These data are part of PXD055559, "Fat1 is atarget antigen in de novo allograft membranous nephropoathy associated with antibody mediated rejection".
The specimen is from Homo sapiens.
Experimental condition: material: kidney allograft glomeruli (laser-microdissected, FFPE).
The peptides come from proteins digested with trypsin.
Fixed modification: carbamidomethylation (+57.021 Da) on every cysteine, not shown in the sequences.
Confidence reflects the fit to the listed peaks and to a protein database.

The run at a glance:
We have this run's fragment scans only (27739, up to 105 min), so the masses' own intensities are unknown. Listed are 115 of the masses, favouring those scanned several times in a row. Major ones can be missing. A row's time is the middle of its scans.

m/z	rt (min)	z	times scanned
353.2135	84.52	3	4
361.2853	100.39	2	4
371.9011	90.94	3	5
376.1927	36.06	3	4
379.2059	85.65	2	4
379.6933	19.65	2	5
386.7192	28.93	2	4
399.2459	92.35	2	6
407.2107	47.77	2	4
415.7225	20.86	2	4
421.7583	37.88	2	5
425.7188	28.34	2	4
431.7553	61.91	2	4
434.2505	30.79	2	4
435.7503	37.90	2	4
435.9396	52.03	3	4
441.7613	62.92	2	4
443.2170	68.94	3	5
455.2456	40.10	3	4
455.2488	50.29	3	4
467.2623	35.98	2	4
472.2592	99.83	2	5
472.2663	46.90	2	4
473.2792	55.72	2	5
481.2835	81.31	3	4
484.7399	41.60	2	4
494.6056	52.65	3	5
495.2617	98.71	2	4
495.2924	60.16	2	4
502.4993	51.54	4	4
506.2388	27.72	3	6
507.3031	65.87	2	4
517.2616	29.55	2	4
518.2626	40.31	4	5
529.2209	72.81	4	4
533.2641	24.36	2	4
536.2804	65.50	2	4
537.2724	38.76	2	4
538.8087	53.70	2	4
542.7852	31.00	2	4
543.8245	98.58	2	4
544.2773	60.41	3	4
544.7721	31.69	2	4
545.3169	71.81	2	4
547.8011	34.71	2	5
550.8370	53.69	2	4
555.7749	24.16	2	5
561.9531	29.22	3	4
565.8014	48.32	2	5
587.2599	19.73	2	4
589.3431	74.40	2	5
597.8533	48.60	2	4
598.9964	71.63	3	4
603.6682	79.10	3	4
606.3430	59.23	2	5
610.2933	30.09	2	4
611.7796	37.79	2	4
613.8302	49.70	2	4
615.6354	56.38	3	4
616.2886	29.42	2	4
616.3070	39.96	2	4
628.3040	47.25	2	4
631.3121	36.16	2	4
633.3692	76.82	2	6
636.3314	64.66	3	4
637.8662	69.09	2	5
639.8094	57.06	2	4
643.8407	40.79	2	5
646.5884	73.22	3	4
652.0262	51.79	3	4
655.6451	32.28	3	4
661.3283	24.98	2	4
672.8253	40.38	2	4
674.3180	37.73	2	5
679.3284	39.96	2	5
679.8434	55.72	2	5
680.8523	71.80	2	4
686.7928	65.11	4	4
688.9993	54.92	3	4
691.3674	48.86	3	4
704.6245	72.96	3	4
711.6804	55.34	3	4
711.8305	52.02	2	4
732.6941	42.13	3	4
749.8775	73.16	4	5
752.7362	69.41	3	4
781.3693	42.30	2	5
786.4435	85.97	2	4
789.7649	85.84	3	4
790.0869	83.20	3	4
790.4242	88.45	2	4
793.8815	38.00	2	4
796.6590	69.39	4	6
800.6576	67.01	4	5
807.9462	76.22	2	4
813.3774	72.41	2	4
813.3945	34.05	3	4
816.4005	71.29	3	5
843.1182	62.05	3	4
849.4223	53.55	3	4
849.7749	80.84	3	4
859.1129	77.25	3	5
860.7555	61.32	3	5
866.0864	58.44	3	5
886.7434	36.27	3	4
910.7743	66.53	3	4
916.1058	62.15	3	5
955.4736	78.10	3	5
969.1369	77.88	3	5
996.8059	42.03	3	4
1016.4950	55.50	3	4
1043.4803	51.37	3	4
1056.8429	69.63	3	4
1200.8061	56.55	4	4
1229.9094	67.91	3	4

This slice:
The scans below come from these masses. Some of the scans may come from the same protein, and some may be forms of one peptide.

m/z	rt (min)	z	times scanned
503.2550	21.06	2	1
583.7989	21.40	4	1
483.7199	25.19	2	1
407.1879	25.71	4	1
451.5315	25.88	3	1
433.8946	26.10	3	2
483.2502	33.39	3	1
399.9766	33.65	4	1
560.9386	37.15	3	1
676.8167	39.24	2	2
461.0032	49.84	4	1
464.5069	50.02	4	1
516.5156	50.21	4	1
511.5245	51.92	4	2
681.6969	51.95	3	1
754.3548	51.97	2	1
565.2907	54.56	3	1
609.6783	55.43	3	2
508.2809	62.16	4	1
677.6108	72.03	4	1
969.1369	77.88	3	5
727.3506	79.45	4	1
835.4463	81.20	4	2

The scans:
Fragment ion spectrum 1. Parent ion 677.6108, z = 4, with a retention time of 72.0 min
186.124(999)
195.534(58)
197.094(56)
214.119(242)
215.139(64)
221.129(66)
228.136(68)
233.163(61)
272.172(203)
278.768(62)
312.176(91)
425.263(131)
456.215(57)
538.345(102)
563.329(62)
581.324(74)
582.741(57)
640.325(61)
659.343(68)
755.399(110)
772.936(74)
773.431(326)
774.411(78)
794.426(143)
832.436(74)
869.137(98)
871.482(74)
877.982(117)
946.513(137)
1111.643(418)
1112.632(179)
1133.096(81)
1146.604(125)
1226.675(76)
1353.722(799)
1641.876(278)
Proposed peptides:
* NVNVQNFHISWK[+14.0157]DGLAFNALIHR | 0.35
From: Alpha-actinin-4 (ACTN4, O43707), if the peptide is right
Fragment assignments: y2 (312.176), y3 (425.263), y4 (538.345), y10 (1111.643), y11 (1226.675), y14 (1641.876), y15 2+ (877.982), y16 2+ (946.513), b2 (214.119), b2-NH3 (197.094), b20-H2O 2+ (1133.096), a2 (186.124), int. VQ (228.136)

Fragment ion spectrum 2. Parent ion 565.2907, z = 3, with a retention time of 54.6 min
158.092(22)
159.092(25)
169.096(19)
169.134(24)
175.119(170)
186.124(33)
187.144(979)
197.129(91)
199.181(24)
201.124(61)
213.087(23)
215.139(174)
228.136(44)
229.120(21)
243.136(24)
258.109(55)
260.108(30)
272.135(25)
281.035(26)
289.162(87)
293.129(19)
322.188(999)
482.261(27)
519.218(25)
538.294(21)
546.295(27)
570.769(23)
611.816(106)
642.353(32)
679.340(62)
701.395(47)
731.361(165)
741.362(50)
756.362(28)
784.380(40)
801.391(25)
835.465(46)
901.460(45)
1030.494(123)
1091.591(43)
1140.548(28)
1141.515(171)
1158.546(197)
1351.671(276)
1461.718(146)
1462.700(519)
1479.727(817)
Proposed peptides:
* TIQEMQQK[+28.0313]LEDFR | 0.90
From: Alpha-actinin-4 (ACTN4, O43707)
Fragment assignments: y1 (175.119), y2 (322.188), y5 (679.340), y6 (835.465), y8 (1091.591), y8 2+ (546.295), y9 2+ (611.816), y10 (1351.671), y11 (1479.727), b2 (215.139), y1-NH3 (158.092), y11-H2O (1461.718), y11-NH3 (1462.700), y11-H2O 2+ (731.361), b2-H2O (197.129), a2 (187.144), int. LE (243.136), int. QE (258.109), int. MQ (260.108)

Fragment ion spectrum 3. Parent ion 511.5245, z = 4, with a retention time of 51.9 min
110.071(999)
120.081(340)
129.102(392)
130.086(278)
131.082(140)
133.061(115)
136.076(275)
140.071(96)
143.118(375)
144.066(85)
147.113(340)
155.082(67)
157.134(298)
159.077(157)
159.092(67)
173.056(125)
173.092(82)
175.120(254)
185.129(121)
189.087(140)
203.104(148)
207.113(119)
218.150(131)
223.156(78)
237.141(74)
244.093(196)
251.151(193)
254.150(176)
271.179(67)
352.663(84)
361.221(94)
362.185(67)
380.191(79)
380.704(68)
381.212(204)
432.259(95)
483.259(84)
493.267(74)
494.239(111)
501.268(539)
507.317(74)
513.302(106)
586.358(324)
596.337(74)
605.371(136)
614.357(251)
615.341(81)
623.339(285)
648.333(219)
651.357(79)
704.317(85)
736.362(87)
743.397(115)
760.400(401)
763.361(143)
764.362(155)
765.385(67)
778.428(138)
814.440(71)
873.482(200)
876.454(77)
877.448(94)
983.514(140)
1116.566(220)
Proposed peptides:
* TEK[+14.0157]QLEAIDQLHLEYAK | 0.70
* TE[+14.0157]KQLEAIDQLHLEYAK | 0.15
From: Alpha-actinin-4 (ACTN4, O43707)
Fragment assignments, taking the likeliest candidate: y1 (147.113), y2 (218.150), y3 (381.212), y5 (623.339), y6 (760.400), y6 2+ (380.704), y7 (873.482), y9 (1116.566), y10 2+ (615.341), b4 (501.268), b5 (614.357), b6 (743.397), b7 (814.440), y1-H2O (129.102), y1-NH3 (130.086), b4-H2O (483.259), b5-H2O (596.337), a2 (203.104), a5 (586.358), int. AI-CO (157.134), int. AI (185.129), int. LH-CO (223.156), int. DQ (244.093), int. LH (251.151), int. K[+14.0157]Q (271.179), int. HLE-H2O (362.185), int. HLE (380.191), int. DQLH (494.239), int. EK[+14.0157]QL (513.302), imm(H) (110.071), imm(Y) (136.076)

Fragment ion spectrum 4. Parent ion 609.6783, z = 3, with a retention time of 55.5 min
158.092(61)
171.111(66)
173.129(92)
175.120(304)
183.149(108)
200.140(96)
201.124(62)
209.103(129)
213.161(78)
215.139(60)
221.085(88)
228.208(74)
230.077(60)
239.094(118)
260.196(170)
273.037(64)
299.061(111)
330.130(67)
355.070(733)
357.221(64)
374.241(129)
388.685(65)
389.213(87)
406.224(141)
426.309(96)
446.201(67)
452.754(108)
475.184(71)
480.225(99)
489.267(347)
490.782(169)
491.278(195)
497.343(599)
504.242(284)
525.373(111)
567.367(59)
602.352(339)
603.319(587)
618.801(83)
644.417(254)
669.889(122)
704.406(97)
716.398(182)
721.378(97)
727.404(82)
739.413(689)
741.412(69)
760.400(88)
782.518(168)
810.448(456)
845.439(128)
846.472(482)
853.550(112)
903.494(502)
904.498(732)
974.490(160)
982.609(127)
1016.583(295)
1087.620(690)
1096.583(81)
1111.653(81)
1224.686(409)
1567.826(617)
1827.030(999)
Proposed peptides:
* GVK[+28.0313]LVSIGAEEIVDGNAK | 0.85
From: Alpha-actinin-4 (ACTN4, O43707)
Fragment assignments: y4 (389.213), y5 (504.242), y6 (603.319), y7 (716.398), y8 (845.439), y9 (974.490), b4 (426.309), b5 (525.373), b8 (782.518), b9 (853.550), b10 (982.609), b11 (1111.653), y2-H2O (200.140), y2-NH3 (201.124), b15-H2O 2+ (739.413), parent (1827.030), int. AEE (330.130)

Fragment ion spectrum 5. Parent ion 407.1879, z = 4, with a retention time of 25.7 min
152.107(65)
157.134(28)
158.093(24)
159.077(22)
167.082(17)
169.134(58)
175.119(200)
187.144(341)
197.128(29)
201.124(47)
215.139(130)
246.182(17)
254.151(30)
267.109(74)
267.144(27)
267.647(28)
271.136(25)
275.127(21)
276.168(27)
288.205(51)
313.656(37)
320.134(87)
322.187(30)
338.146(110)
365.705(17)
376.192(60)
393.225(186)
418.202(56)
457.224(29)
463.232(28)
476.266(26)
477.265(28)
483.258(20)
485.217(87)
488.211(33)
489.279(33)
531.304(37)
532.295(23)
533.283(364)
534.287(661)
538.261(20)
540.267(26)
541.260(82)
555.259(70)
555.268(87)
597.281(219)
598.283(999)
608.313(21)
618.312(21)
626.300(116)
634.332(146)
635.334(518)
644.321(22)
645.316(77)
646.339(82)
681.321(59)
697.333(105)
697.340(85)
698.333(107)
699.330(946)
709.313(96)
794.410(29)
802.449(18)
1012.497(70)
Proposed peptides:
* HEAFESDLAAHQDR | 0.90
From: Alpha-actinin-4 (ACTN4, O43707) (or a close relative)
Fragment assignments: y1 (175.119), y3 (418.202), y4 (555.259), y5 (626.300), y5 2+ (313.656), y6 (697.340), y8 2+ (463.232), y9 (1012.497), b2 (267.109), b3 (338.146), b4 (485.217), y1-NH3 (158.093), b3-H2O (320.134)

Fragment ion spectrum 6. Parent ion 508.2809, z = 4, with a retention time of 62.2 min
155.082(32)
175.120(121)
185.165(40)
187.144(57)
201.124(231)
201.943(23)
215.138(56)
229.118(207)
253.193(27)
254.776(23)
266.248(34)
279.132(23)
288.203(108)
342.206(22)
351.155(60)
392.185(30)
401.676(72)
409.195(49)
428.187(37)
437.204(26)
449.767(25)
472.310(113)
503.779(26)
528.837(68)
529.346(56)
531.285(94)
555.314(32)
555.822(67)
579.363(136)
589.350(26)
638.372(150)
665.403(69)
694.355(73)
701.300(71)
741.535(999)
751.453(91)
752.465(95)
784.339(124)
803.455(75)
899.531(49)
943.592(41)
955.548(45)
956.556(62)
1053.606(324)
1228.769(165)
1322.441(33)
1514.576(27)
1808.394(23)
Proposed peptides:
* HRDYETATLSDIK[+28.0313]ALIR | 0.85
From: Alpha-actinin-4 (ACTN4, O43707)
Fragment assignments: y1 (175.120), y2 (288.203), y6 (741.535), y8 (943.592), y9 2+ (528.837), y10 2+ (579.363), y11 (1228.769), y12 2+ (665.403), b3 (409.195), b5 (701.300), b5 2+ (351.155), b6 2+ (401.676), b7 2+ (437.204), b10 3+ (392.185), b6-H2O (784.339), b7-H2O 2+ (428.187), parent-H2O 4+ (503.779), int. TL-CO (187.144), int. LS (201.124), int. TL (215.138), int. DI (229.118)

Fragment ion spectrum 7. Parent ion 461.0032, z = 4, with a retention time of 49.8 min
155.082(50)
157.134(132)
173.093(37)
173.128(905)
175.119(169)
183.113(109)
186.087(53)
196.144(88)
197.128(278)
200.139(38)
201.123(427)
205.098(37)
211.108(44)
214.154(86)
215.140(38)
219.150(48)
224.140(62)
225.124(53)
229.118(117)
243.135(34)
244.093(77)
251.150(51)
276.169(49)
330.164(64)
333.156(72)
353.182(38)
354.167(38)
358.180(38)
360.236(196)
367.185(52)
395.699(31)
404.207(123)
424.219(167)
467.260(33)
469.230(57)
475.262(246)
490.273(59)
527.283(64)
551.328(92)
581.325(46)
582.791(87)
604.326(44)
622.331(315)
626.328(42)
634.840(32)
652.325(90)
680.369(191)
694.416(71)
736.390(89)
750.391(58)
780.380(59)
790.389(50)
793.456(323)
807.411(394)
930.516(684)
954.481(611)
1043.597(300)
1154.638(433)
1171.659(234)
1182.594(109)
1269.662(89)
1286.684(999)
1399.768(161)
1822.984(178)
Proposed peptides:
* QLEAIDQLHLEYAK[+14.0157]R | 0.85
From: Alpha-actinin-4 (ACTN4, O43707)
Fragment assignments: y1 (175.119), y4 (551.328), y4 2+ (276.169), y5 (680.369), y6 (793.456), y7 (930.516), y8 (1043.597), y9 (1171.659), y10 (1286.684), y11 (1399.768), y11 3+ (467.260), y9-NH3 (1154.638), y10-NH3 (1269.662), y10-H2O 2+ (634.840), b2-H2O (224.140), b2-NH3 (225.124), b3-H2O (353.182), b3-NH3 (354.167), b4-H2O (424.219), b6-H2O (652.325), a2 (214.154), int. ID-CO (201.123), int. LE-CO (215.140), int. ID (229.118), int. LE (243.135), int. DQ (244.093), int. LH (251.150)

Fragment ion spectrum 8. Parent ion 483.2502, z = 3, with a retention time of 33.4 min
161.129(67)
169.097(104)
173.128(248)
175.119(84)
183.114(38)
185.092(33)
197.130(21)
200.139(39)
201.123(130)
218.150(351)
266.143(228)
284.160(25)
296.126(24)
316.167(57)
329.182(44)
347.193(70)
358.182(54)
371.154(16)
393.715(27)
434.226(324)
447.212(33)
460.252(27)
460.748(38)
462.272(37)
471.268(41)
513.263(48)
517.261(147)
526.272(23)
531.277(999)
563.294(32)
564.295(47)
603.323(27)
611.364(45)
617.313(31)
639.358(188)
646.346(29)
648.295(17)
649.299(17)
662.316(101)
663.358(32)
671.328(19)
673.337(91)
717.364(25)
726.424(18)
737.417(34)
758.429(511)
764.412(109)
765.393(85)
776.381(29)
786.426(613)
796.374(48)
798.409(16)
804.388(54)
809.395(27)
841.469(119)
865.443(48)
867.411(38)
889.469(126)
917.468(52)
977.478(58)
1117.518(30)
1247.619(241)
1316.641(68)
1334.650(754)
Proposed peptides: unassigned

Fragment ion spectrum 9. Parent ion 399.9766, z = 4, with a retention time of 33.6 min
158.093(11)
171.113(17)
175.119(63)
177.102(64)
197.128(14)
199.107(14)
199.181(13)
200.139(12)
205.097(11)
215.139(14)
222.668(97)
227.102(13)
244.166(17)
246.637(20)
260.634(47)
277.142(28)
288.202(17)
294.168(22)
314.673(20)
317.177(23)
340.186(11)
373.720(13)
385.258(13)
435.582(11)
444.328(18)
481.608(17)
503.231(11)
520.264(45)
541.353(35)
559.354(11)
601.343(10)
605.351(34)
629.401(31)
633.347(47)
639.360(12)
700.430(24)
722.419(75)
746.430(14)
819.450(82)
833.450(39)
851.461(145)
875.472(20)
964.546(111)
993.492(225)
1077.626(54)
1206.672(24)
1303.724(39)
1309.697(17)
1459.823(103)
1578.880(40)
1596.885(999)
Proposed peptides:
* HRPELIEYDK[+28.0313]LR | 0.90
From: Alpha-actinin-4 (ACTN4, O43707)
Fragment assignments: y1 (175.119), y2 (288.202), y3 (444.328), y3 2+ (222.668), y4 (559.354), y5 (722.419), y6 (851.461), y7 (964.546), y8 (1077.626), y9 (1206.672), y10 (1303.724), y11 (1459.823), b2 (294.168), b4 (520.264), b4 2+ (260.634), b5 (633.347), b5 2+ (317.177), b6 (746.430), b6 2+ (373.720), b7 (875.472), b10 (1309.697), y1-NH3 (158.093), y6-H2O (833.450), b2-NH3 (277.142), b4-NH3 (503.231), a5 (605.351), parent (1596.885), int. PEL (340.186)

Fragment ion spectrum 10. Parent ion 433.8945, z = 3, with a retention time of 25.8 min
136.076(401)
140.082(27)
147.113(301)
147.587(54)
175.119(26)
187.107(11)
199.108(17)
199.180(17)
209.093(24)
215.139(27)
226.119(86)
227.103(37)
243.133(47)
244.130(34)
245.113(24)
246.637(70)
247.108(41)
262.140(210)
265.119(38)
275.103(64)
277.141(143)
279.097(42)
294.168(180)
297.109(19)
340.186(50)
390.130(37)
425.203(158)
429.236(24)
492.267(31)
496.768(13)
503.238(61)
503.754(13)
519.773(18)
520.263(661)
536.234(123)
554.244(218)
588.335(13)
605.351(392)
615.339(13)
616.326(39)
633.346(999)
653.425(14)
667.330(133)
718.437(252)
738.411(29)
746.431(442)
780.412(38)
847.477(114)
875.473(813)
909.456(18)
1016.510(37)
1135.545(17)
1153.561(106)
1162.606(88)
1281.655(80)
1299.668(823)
Against scan 9, the neutral mass is about 297.22 Da lighter. The peaks in common include scan 9's b2, b4, b5, b6 and b7. Shifted by that mass: that scan's y3 to 147.113 (y1 here), y4 to 262.140 (y2 here), y5 to 425.203 (y3 here), y6 to 554.244 (y4 here), y7 to 667.330 (y5 here).
Proposed peptides:
* HRPELIEYDK | 0.99
From: Alpha-actinin-4 (ACTN4, O43707)
Fragment assignments: y1 (147.113), y2 (262.140), y3 (425.203), y4 (554.244), y5 (667.330), y6 (780.412), y7 (909.456), y8 2+ (503.754), y9 (1162.606), b2 (294.168), b2 2+ (147.587), b4 (520.263), b5 (633.346), b6 (746.431), b7 (875.473), b8 2+ (519.773), b9 (1153.561), y2-H2O (244.130), y2-NH3 (245.113), y4-H2O (536.234), b2-NH3 (277.141), b3-H2O 2+ (187.107), b4-NH3 (503.238), b5-H2O (615.339), b7-H2O 2+ (429.236), b9-H2O (1135.545), a4 (492.267), a5 (605.351), a6 (718.437), a7 (847.477), parent (1299.668), int. PE-CO (199.108), int. PE-H2O (209.093), int. EL-CO (215.139), int. PE (227.103), int. EL (243.133), int. YD (279.097), int. PEL (340.186), imm(Y) (136.076)

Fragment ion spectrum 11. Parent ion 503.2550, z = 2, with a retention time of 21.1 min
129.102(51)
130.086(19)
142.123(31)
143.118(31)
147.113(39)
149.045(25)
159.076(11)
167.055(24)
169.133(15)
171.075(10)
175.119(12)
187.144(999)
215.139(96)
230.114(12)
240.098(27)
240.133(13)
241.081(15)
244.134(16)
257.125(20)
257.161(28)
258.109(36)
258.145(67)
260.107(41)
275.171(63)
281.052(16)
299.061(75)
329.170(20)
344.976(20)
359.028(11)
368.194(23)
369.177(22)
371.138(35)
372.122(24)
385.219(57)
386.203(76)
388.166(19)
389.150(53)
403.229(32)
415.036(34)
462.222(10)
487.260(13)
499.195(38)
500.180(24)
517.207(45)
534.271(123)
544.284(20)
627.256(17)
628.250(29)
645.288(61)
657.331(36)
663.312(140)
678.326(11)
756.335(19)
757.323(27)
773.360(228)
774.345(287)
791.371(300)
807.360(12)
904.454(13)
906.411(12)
Compared with scan 2, the neutral mass is about 688.35 Da lighter. The peaks in common include that scan's b2. Shifted by that mass: that scan's y6 to 147.113 (y1 here), y8 to 403.229 (y3 here), y10 to 663.312 (y5 here), y11 to 791.371 (y6 here).
Proposed peptides:
* TIQEMQQK | 0.99
From: Alpha-actinin-4 (ACTN4, O43707)
Fragment assignments: y1 (147.113), y2 (275.171), y3 (403.229), y4 (534.271), y5 (663.312), y6 (791.371), y7 (904.454), b2 (215.139), y1-H2O (129.102), y1-NH3 (130.086), y2-H2O (257.161), y2-NH3 (258.145), y3-H2O (385.219), y3-NH3 (386.203), y6-H2O (773.360), y6-NH3 (774.345), a2 (187.144), int. QE-CO (230.114), int. QE-H2O (240.098), int. QQ (257.125), int. QE (258.109), int. MQ (260.107), int. QEM-H2O (371.138), int. MQQ (388.166), int. QEM (389.150), int. QEMQ (517.207)

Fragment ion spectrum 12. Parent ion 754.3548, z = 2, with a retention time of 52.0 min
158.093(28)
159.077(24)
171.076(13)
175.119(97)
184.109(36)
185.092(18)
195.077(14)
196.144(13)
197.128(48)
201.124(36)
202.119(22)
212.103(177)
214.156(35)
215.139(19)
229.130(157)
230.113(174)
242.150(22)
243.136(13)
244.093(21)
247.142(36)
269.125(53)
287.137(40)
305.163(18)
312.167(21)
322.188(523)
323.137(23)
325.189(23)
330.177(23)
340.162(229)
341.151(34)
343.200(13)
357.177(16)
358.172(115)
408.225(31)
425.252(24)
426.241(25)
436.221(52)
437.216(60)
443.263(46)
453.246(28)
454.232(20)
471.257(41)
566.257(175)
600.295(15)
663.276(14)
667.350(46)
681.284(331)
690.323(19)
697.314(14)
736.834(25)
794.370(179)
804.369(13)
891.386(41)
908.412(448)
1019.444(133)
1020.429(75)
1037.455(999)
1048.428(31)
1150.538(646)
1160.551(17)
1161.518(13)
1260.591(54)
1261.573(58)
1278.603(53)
Proposed peptides:
* AGTQIENIDEDFR | 0.99
From: Alpha-actinin-4 (ACTN4, O43707)
Fragment assignments: y1 (175.119), y2 (322.188), y3 (437.216), y4 (566.257), y5 (681.284), y6 (794.370), y7 (908.412), y8 (1037.455), y9 (1150.538), y10 (1278.603), y11 2+ (690.323), b3 (230.113), b4 (358.172), b5 (471.257), b6 (600.295), y1-NH3 (158.093), y2-NH3 (305.163), y5-H2O (663.276), y7-NH3 (891.386), y8-H2O (1019.444), y8-NH3 (1020.429), y10-H2O (1260.591), y10-NH3 (1261.573), b3-H2O (212.103), b4-H2O (340.162), b5-H2O (453.246), b5-NH3 (454.232), b7-NH3 (697.314), a3 (202.119), a4 (330.177), a5 (443.263), int. GT (159.077), int. QI-CO (214.156), int. IE-CO (215.139), int. QI (242.150), int. IE (243.136), int. EN (244.093), int. GTQ-H2O (269.125), int. GTQ (287.137), int. TQI-H2O (325.189), int. TQI (343.200), int. IEN (357.177)

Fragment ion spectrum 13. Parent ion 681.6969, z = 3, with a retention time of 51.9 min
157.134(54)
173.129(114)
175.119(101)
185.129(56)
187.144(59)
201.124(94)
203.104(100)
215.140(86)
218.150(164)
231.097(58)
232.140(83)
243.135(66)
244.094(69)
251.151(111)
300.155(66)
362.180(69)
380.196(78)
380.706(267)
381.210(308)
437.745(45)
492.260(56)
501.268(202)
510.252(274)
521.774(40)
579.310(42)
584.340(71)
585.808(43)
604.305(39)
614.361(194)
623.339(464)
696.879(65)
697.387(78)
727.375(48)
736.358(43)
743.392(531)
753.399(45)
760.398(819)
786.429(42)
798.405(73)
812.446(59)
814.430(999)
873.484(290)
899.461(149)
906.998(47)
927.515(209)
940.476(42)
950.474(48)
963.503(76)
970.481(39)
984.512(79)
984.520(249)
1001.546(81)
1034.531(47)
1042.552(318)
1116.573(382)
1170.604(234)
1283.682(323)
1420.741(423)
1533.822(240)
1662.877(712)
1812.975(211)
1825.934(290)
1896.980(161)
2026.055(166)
Proposed peptides:
* TEK[+14.0157]QLEAIDQLHLEYAK | 0.85
From: Alpha-actinin-4 (ACTN4, O43707)
Fragment assignments: y2 (218.150), y3 (381.210), y4 (510.252), y5 (623.339), y6 (760.398), y6 2+ (380.706), y7 (873.484), y8 (1001.546), y9 (1116.573), y15 (1812.975), y15 2+ (906.998), b2 (231.097), b4 (501.268), b5 (614.361), b6 (743.392), b7 (814.430), b8 (927.515), b9 (1042.552), b9 2+ (521.774), b10 (1170.604), b10 2+ (585.808), b11 (1283.682), b12 (1420.741), b13 (1533.822), b14 (1662.877), b15 (1825.934), b16 (1896.980), y2-NH3 (201.124), y8-NH3 (984.512), y8-H2O 2+ (492.260), b16-NH3 2+ (940.476), a2 (203.104), int. AI-CO (157.134), int. AI (185.129), int. LE-CO (215.140), int. LE (243.135), int. DQ (244.094), int. LH (251.151), int. AID (300.155), int. HLE-H2O (362.180), int. HLE (380.196)

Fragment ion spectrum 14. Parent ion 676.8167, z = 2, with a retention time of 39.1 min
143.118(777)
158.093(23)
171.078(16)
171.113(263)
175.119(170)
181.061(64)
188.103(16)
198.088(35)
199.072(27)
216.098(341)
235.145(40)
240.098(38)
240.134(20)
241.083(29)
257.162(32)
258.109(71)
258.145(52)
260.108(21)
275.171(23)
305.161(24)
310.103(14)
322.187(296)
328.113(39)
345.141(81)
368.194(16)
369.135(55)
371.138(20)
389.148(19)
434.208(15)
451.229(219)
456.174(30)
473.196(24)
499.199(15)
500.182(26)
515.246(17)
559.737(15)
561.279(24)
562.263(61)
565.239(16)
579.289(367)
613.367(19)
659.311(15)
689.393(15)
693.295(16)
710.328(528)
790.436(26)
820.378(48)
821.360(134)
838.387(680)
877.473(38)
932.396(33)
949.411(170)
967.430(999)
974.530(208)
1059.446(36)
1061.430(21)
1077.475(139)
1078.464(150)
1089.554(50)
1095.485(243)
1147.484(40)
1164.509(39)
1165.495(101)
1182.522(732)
Proposed peptides:
* GISQEQMQEFR | 0.99
From: Alpha-actinin-4 (ACTN4, O43707)
Fragment assignments: y1 (175.119), y2 (322.187), y3 (451.229), y4 (579.289), y5 (710.328), y6 (838.387), y7 (967.430), y8 (1095.485), y9 (1182.522), b2 (171.113), b3 (258.145), b5 (515.246), y1-NH3 (158.093), y2-NH3 (305.161), y3-NH3 (434.208), y4-H2O (561.279), y4-NH3 (562.263), y5-NH3 (693.295), y6-H2O (820.378), y6-NH3 (821.360), y7-H2O (949.411), y8-H2O (1077.475), y8-NH3 (1078.464), y9-H2O (1164.509), y9-NH3 (1165.495), b3-H2O (240.134), b4-H2O (368.194), a2 (143.118), int. SQ-CO (188.103), int. SQ-H2O (198.088), int. SQ (216.098), int. QE-H2O (240.098), int. QE (258.109), int. QM (260.108), int. SQE (345.141), int. EQM-H2O (371.138), int. EQM (389.148), int. SQEQ (473.196)

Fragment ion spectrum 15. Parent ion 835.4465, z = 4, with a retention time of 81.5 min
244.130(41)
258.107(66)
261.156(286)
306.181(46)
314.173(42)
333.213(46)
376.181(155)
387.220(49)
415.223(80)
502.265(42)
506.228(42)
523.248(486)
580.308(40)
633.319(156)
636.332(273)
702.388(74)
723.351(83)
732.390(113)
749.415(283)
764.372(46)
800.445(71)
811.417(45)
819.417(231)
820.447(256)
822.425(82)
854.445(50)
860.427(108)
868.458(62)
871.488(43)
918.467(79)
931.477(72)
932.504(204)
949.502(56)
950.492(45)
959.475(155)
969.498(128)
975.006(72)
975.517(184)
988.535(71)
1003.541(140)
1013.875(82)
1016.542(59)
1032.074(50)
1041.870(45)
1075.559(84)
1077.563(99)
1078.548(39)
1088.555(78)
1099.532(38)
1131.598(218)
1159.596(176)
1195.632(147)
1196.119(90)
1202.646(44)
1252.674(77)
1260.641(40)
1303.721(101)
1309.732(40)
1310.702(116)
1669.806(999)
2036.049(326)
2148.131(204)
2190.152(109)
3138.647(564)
Proposed peptides:
* SIVDYK[+14.0157]PNLDLLEQQHQLIQEALIFDNK | 0.75
* SIVDYKPNLD[+14.0157]LLEQQHQLIQEALIFDNK | 0.05
From: Alpha-actinin-4 (ACTN4, O43707), if the peptide is right
Fragment assignments, taking the likeliest candidate: y2 (261.156), y3 (376.181), y4 (523.248), y5 (636.332), y6 (749.415), y7 (820.447), y8 (949.502), y9 (1077.563), y11 (1303.721), y24 3+ (975.517), y25 3+ (1013.875), y26 (3138.647), b4 (415.223), b8 (931.477), b10 (1159.596), b10 2+ (580.308), b17 (2036.049), b19 2+ (1131.598), b20 2+ (1195.632), b25 3+ (988.535), y2-NH3 (244.130), y4-NH3 (506.228), y6-NH3 (732.390), y20-NH3 2+ (1196.119), y21-H2O 2+ (1252.674), b6-H2O (702.388), a4 (387.220), int. EQ (258.107), int. YK[+14.0157] (306.181)

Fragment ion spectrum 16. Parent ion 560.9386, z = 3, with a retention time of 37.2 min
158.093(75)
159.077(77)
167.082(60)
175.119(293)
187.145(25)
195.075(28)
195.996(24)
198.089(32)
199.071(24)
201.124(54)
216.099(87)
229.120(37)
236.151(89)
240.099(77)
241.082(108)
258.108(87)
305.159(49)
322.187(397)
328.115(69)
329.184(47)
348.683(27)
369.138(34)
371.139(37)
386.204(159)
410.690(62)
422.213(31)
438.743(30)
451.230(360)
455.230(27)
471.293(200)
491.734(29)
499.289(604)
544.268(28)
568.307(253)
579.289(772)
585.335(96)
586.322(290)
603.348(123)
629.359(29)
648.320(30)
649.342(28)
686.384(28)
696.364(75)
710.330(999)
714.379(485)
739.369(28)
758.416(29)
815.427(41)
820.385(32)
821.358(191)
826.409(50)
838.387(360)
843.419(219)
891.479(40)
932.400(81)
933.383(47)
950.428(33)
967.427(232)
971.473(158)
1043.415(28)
Proposed peptides: unknown

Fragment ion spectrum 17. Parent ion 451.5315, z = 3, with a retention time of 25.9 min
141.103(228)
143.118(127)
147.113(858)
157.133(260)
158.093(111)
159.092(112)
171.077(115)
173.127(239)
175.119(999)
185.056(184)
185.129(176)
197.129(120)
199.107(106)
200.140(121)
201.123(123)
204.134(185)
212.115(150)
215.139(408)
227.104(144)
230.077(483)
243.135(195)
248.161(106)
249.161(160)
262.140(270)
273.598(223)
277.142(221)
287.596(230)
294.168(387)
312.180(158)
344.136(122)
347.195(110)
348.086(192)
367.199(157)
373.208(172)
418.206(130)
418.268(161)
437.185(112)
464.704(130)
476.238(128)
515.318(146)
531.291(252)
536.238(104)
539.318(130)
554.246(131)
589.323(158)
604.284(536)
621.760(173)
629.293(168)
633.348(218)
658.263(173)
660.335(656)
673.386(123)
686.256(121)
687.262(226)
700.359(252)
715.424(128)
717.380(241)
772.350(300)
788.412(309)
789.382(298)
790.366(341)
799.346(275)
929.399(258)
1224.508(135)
Against scan 10, this peptide measures about 52.91 Da heavier. The peaks in common include scan 10's b2, y1, y2 and y4. Shifted by that mass: that scan's b5 to 686.256, b6 to 799.346.
Proposed peptides:
* HRPELIEYDK + an iron(III) ion in place of three protons (+52.911 Da) (site open) | 0.90
From: Alpha-actinin-4 (ACTN4, O43707)
Fragment assignments: y1 (147.113), y2 (262.140), y4 (554.246), b2 (294.168), b5 (686.256), b6 (799.346), b7 2+ (464.704), y4-H2O (536.238), b2-NH3 (277.142), b3-H2O (373.208), a5 (658.263)

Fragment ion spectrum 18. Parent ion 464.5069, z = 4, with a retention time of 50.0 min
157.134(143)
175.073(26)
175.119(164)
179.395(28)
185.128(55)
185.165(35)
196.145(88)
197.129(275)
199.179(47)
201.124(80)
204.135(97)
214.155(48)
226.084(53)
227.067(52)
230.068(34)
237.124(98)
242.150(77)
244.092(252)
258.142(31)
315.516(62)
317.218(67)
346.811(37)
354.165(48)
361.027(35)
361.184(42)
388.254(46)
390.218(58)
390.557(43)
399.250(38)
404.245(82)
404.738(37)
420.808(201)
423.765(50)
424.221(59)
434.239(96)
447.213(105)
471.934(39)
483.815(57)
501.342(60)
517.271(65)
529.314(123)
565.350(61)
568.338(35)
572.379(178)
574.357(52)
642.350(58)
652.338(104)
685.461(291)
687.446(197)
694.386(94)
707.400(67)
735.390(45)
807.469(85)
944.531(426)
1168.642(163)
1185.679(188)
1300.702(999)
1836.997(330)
Against scan 7, this peptide measures about 14.01 Da heavier. The peaks in common include scan 7's y1. Shifted by that mass: that scan's y4 to 565.350, y5 to 694.386, y6 to 807.469, y7 to 944.531, y9 to 1185.679.
Proposed peptides:
* QLEAIDQLHLEYAK[+28.0313]R | 0.85
From: Alpha-actinin-4 (ACTN4, O43707)
Fragment assignments: y1 (175.119), y4 (565.350), y5 (694.386), y6 (807.469), y6 2+ (404.245), y7 (944.531), y7 3+ (315.516), y8 2+ (529.314), y9 (1185.679), y10 (1300.702), y10 3+ (434.239), y11 2+ (707.400), y11 3+ (471.934), b2 (242.150), y9-NH3 (1168.642), y10-NH3 2+ (642.350), b3-NH3 (354.165), b4-H2O (424.221), b6-H2O (652.338), a2 (214.155), int. AI-CO (157.134), int. AI (185.128), int. DQ (244.092)

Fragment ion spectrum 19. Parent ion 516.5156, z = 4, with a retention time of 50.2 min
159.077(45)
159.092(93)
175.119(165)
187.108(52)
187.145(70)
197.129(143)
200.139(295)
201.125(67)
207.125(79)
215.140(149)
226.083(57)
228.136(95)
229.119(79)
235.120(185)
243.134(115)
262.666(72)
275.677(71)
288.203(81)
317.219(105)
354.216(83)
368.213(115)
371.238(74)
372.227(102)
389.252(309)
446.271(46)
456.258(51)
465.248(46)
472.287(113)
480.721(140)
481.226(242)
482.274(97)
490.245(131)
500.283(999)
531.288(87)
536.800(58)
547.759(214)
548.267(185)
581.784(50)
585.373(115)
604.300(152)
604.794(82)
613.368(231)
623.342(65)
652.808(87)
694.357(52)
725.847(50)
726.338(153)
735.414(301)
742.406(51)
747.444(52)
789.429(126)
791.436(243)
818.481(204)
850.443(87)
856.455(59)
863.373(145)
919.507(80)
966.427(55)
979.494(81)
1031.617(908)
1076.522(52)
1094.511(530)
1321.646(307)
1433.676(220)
Proposed peptides:
* K[+14.0157]AGTQIENIDEDFRDGLK | 0.80
From: Alpha-actinin-4 (ACTN4, O43707), if the peptide is right
Fragment assignments: y3 (317.219), y6 (735.414), y6 2+ (368.213), y7 (850.443), y8 (979.494), y8 2+ (490.245), y9 (1094.511), y9 2+ (547.759), y10 2+ (604.300), y11 (1321.646), y12 2+ (725.847), b4 (372.227), b5 (500.283), b6 (613.368), b7 (742.406), b8 (856.455), y11-NH3 2+ (652.808), y12-NH3 (1433.676), b2-NH3 (197.129), b4-H2O (354.216), b5-H2O (482.274), a5 (472.287), a6 (585.373), int. GT (159.077), int. NI-CO (200.139), int. ID-CO (201.125), int. IE-CO (215.140), int. NI (228.136), int. ID (229.119), int. IE (243.134)

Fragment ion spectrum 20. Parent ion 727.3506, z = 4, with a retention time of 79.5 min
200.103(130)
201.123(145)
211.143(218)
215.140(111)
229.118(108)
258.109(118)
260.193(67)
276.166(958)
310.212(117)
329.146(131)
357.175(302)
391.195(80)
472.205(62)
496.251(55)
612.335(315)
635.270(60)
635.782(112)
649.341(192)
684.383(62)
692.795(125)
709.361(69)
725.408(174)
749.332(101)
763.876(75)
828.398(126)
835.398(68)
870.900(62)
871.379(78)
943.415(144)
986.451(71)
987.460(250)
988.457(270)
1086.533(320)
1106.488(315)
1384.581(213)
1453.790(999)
Proposed peptides:
* VEQIAAIAQELNELDYYDSHNVN[+0.9840]TR | 0.99
From: Alpha-actinin-4 (ACTN4, O43707)
Fragment assignments: y2 (276.166), y3 (391.195), y7 (828.398), y8 (943.415), y9 (1106.488), y10 2+ (635.270), y11 (1384.581), y11 2+ (692.795), y12 2+ (749.332), b2 (229.118), b3 (357.175), b6 (612.335), b7 (725.408), a2 (201.123), int. AQ (200.103), int. EQ (258.109), int. AQE (329.146), int. NELD (472.205)

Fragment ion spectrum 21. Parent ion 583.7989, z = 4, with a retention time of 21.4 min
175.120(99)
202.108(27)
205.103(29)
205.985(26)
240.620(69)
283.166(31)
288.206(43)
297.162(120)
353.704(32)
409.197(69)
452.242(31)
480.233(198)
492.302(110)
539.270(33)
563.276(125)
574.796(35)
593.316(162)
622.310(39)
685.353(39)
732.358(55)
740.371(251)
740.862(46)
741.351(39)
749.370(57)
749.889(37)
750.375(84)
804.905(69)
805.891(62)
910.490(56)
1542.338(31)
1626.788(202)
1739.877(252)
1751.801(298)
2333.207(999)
Proposed peptides:
* RDHALLEEQSK[+14.0157]QQSNEHLR | 0.25
* RDHALLEEQSKQQSNE[+14.0157]HLR | 0.05
* RDHALLEE[+14.0157]QSKQQSNEHLR | 0.05
From: Alpha-actinin-4 (ACTN4, O43707), if the peptide is right
Fragment assignments, taking the likeliest candidate: y1 (175.120), y2 (288.206), y12 2+ (749.370), y13 (1626.788), y14 (1739.877), b3 (409.197), b3 2+ (205.103), b4 (480.233), b4 2+ (240.620), b5 (593.316), b5 2+ (297.162), b6 2+ (353.704), y12-H2O 2+ (740.371), y12-NH3 2+ (740.862), y13-H2O 2+ (804.905)

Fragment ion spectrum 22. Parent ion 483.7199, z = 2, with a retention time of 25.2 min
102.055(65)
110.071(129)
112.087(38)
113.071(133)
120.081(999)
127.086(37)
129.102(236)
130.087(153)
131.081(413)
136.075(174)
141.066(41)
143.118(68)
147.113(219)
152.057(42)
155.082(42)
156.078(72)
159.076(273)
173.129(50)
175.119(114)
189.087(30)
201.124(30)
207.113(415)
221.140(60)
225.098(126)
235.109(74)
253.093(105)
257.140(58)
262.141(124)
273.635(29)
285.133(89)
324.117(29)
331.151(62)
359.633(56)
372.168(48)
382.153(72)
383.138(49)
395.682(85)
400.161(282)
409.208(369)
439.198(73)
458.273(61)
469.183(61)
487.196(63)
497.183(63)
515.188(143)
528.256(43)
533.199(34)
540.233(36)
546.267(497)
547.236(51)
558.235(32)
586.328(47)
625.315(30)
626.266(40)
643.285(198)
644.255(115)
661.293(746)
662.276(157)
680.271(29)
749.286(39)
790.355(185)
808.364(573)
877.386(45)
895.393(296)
Proposed peptides:
* ASFN[+0.9840]HFDK | 0.99
From: Alpha-actinin-4 (ACTN4, O43707)
Fragment assignments: y1 (147.113), y2 (262.141), y3 (409.208), y4 (546.267), y4 2+ (273.635), y5 (661.293), y5 2+ (331.151), y6 (808.364), y7 (895.393), b2 (159.076), b5 (558.235), y1-H2O (129.102), y1-NH3 (130.087), y4-H2O (528.256), y5-H2O (643.285), y6-H2O (790.355), y6-H2O 2+ (395.682), y7-H2O (877.386), y7-H2O 2+ (439.198), b2-H2O (141.066), a2 (131.081), int. SF-CO (207.113), int. N[+0.9840]H-CO (225.098), int. SF (235.109), int. N[+0.9840]H (253.093), int. HF-CO (257.140), int. HF (285.133), int. FN[+0.9840]H (400.161), int. SFN[+0.9840]H (487.196), int. N[+0.9840]HFD (515.188), imm(H) (110.071), imm(F) (120.081)

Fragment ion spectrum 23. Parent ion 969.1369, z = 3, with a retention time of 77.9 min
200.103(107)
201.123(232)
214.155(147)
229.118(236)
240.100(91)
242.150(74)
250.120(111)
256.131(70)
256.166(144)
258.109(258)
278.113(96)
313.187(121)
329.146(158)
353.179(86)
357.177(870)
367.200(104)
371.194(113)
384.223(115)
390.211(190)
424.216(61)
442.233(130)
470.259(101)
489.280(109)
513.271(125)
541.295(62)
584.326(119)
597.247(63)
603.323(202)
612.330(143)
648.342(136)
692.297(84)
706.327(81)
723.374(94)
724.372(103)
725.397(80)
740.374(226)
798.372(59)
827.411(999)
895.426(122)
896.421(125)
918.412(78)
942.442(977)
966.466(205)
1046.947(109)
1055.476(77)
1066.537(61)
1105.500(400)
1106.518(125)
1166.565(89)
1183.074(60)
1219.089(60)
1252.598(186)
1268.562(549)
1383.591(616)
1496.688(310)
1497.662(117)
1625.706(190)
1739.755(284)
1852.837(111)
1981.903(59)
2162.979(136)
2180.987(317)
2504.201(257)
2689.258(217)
Against scan 20, this peptide measures about 0.98 Da lighter. Recurring here: that scan's b2, b3 and b6. Shifted by that mass: scan 20's y3 to 390.211, y7 to 827.411, y8 to 942.442, y9 to 1105.500, y11 to 1383.591.
Proposed peptides:
* VEQIAAIAQELNELDYYDSHNVNTR | 0.99
From: Alpha-actinin-4 (ACTN4, O43707)
Fragment assignments: y3 (390.211), y4 (489.280), y5 (603.323), y6 (740.374), y7 (827.411), y8 (942.442), y9 (1105.500), y10 (1268.562), y11 (1383.591), y11 2+ (692.297), y12 (1496.688), y13 (1625.706), y14 (1739.755), y15 (1852.837), y16 (1981.903), y17 2+ (1055.476), y18 (2180.987), y20 2+ (1183.074), b2 (229.118), b3 (357.177), b4 (470.259), b5 (541.295), b6 (612.330), y15-NH3 2+ (918.412), y17-NH3 2+ (1046.947), y18-H2O (2162.979), a2 (201.123), int. AQ (200.103), int. QI-CO (214.155), int. EQ-H2O (240.100), int. QI (242.150), int. IAA (256.166), int. EQ (258.109), int. QIA (313.187), int. AQE (329.146), int. EQI-H2O (353.179), int. EQI (371.194), int. QIAA (384.223)

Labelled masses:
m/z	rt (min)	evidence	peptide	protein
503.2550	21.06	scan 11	TIQEMQQK	ACTN4
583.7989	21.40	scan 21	RDHALLEEQSK[+14.0157]QQSNEHLR (only a guess)	ACTN4, if the peptide is right
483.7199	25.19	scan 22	ASFN[+0.9840]HFDK	ACTN4
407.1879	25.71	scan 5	HEAFESDLAAHQDR	ACTN4 (or a close relative)
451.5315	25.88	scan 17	HRPELIEYDK plus an iron(III) ion in place of three protons (+52.911 Da), site not determined	ACTN4
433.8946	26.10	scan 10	HRPELIEYDK	ACTN4
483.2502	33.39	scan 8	no label	-
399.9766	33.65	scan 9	HRPELIEYDK[+28.0313]LR	ACTN4
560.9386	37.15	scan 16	no label	-
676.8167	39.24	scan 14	GISQEQMQEFR	ACTN4
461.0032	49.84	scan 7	QLEAIDQLHLEYAK[+14.0157]R	ACTN4
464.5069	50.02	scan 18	QLEAIDQLHLEYAK[+28.0313]R	ACTN4
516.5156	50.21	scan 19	K[+14.0157]AGTQIENIDEDFRDGLK (uncertain)	ACTN4, if the peptide is right
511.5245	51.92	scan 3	TEK[+14.0157]QLEAIDQLHLEYAK (site uncertain)	ACTN4
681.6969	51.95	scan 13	TEK[+14.0157]QLEAIDQLHLEYAK	ACTN4
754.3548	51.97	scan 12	AGTQIENIDEDFR	ACTN4
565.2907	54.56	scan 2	TIQEMQQK[+28.0313]LEDFR	ACTN4
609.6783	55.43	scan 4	GVK[+28.0313]LVSIGAEEIVDGNAK	ACTN4
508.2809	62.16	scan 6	HRDYETATLSDIK[+28.0313]ALIR	ACTN4
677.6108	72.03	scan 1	NVNVQNFHISWK[+14.0157]DGLAFNALIHR (only a guess)	ACTN4, if the peptide is right
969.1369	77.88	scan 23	VEQIAAIAQELNELDYYDSHNVNTR	ACTN4
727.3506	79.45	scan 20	VEQIAAIAQELNELDYYDSHNVN[+0.9840]TR	ACTN4
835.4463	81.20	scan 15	SIVDYK[+14.0157]PNLDLLEQQHQLIQEALIFDNK (uncertain)	ACTN4, if the peptide is right

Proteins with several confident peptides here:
- Scans 2, 3, 4, 5, 6, 7, 9, 10, 11, 12, 13, 14, 17, 18, 20, 22 and 23: 13 peptides of Alpha-actinin-4 (ACTN4, O43707). These scans cover residues 67-79, 123-140, 205-216, 324-336, 438-454, 456-494, 519-536 and 761-779 of its 911 residues. 1 of the peptides could also come from a close relative. Scans 1, 15, 19 and 21 may belong here too.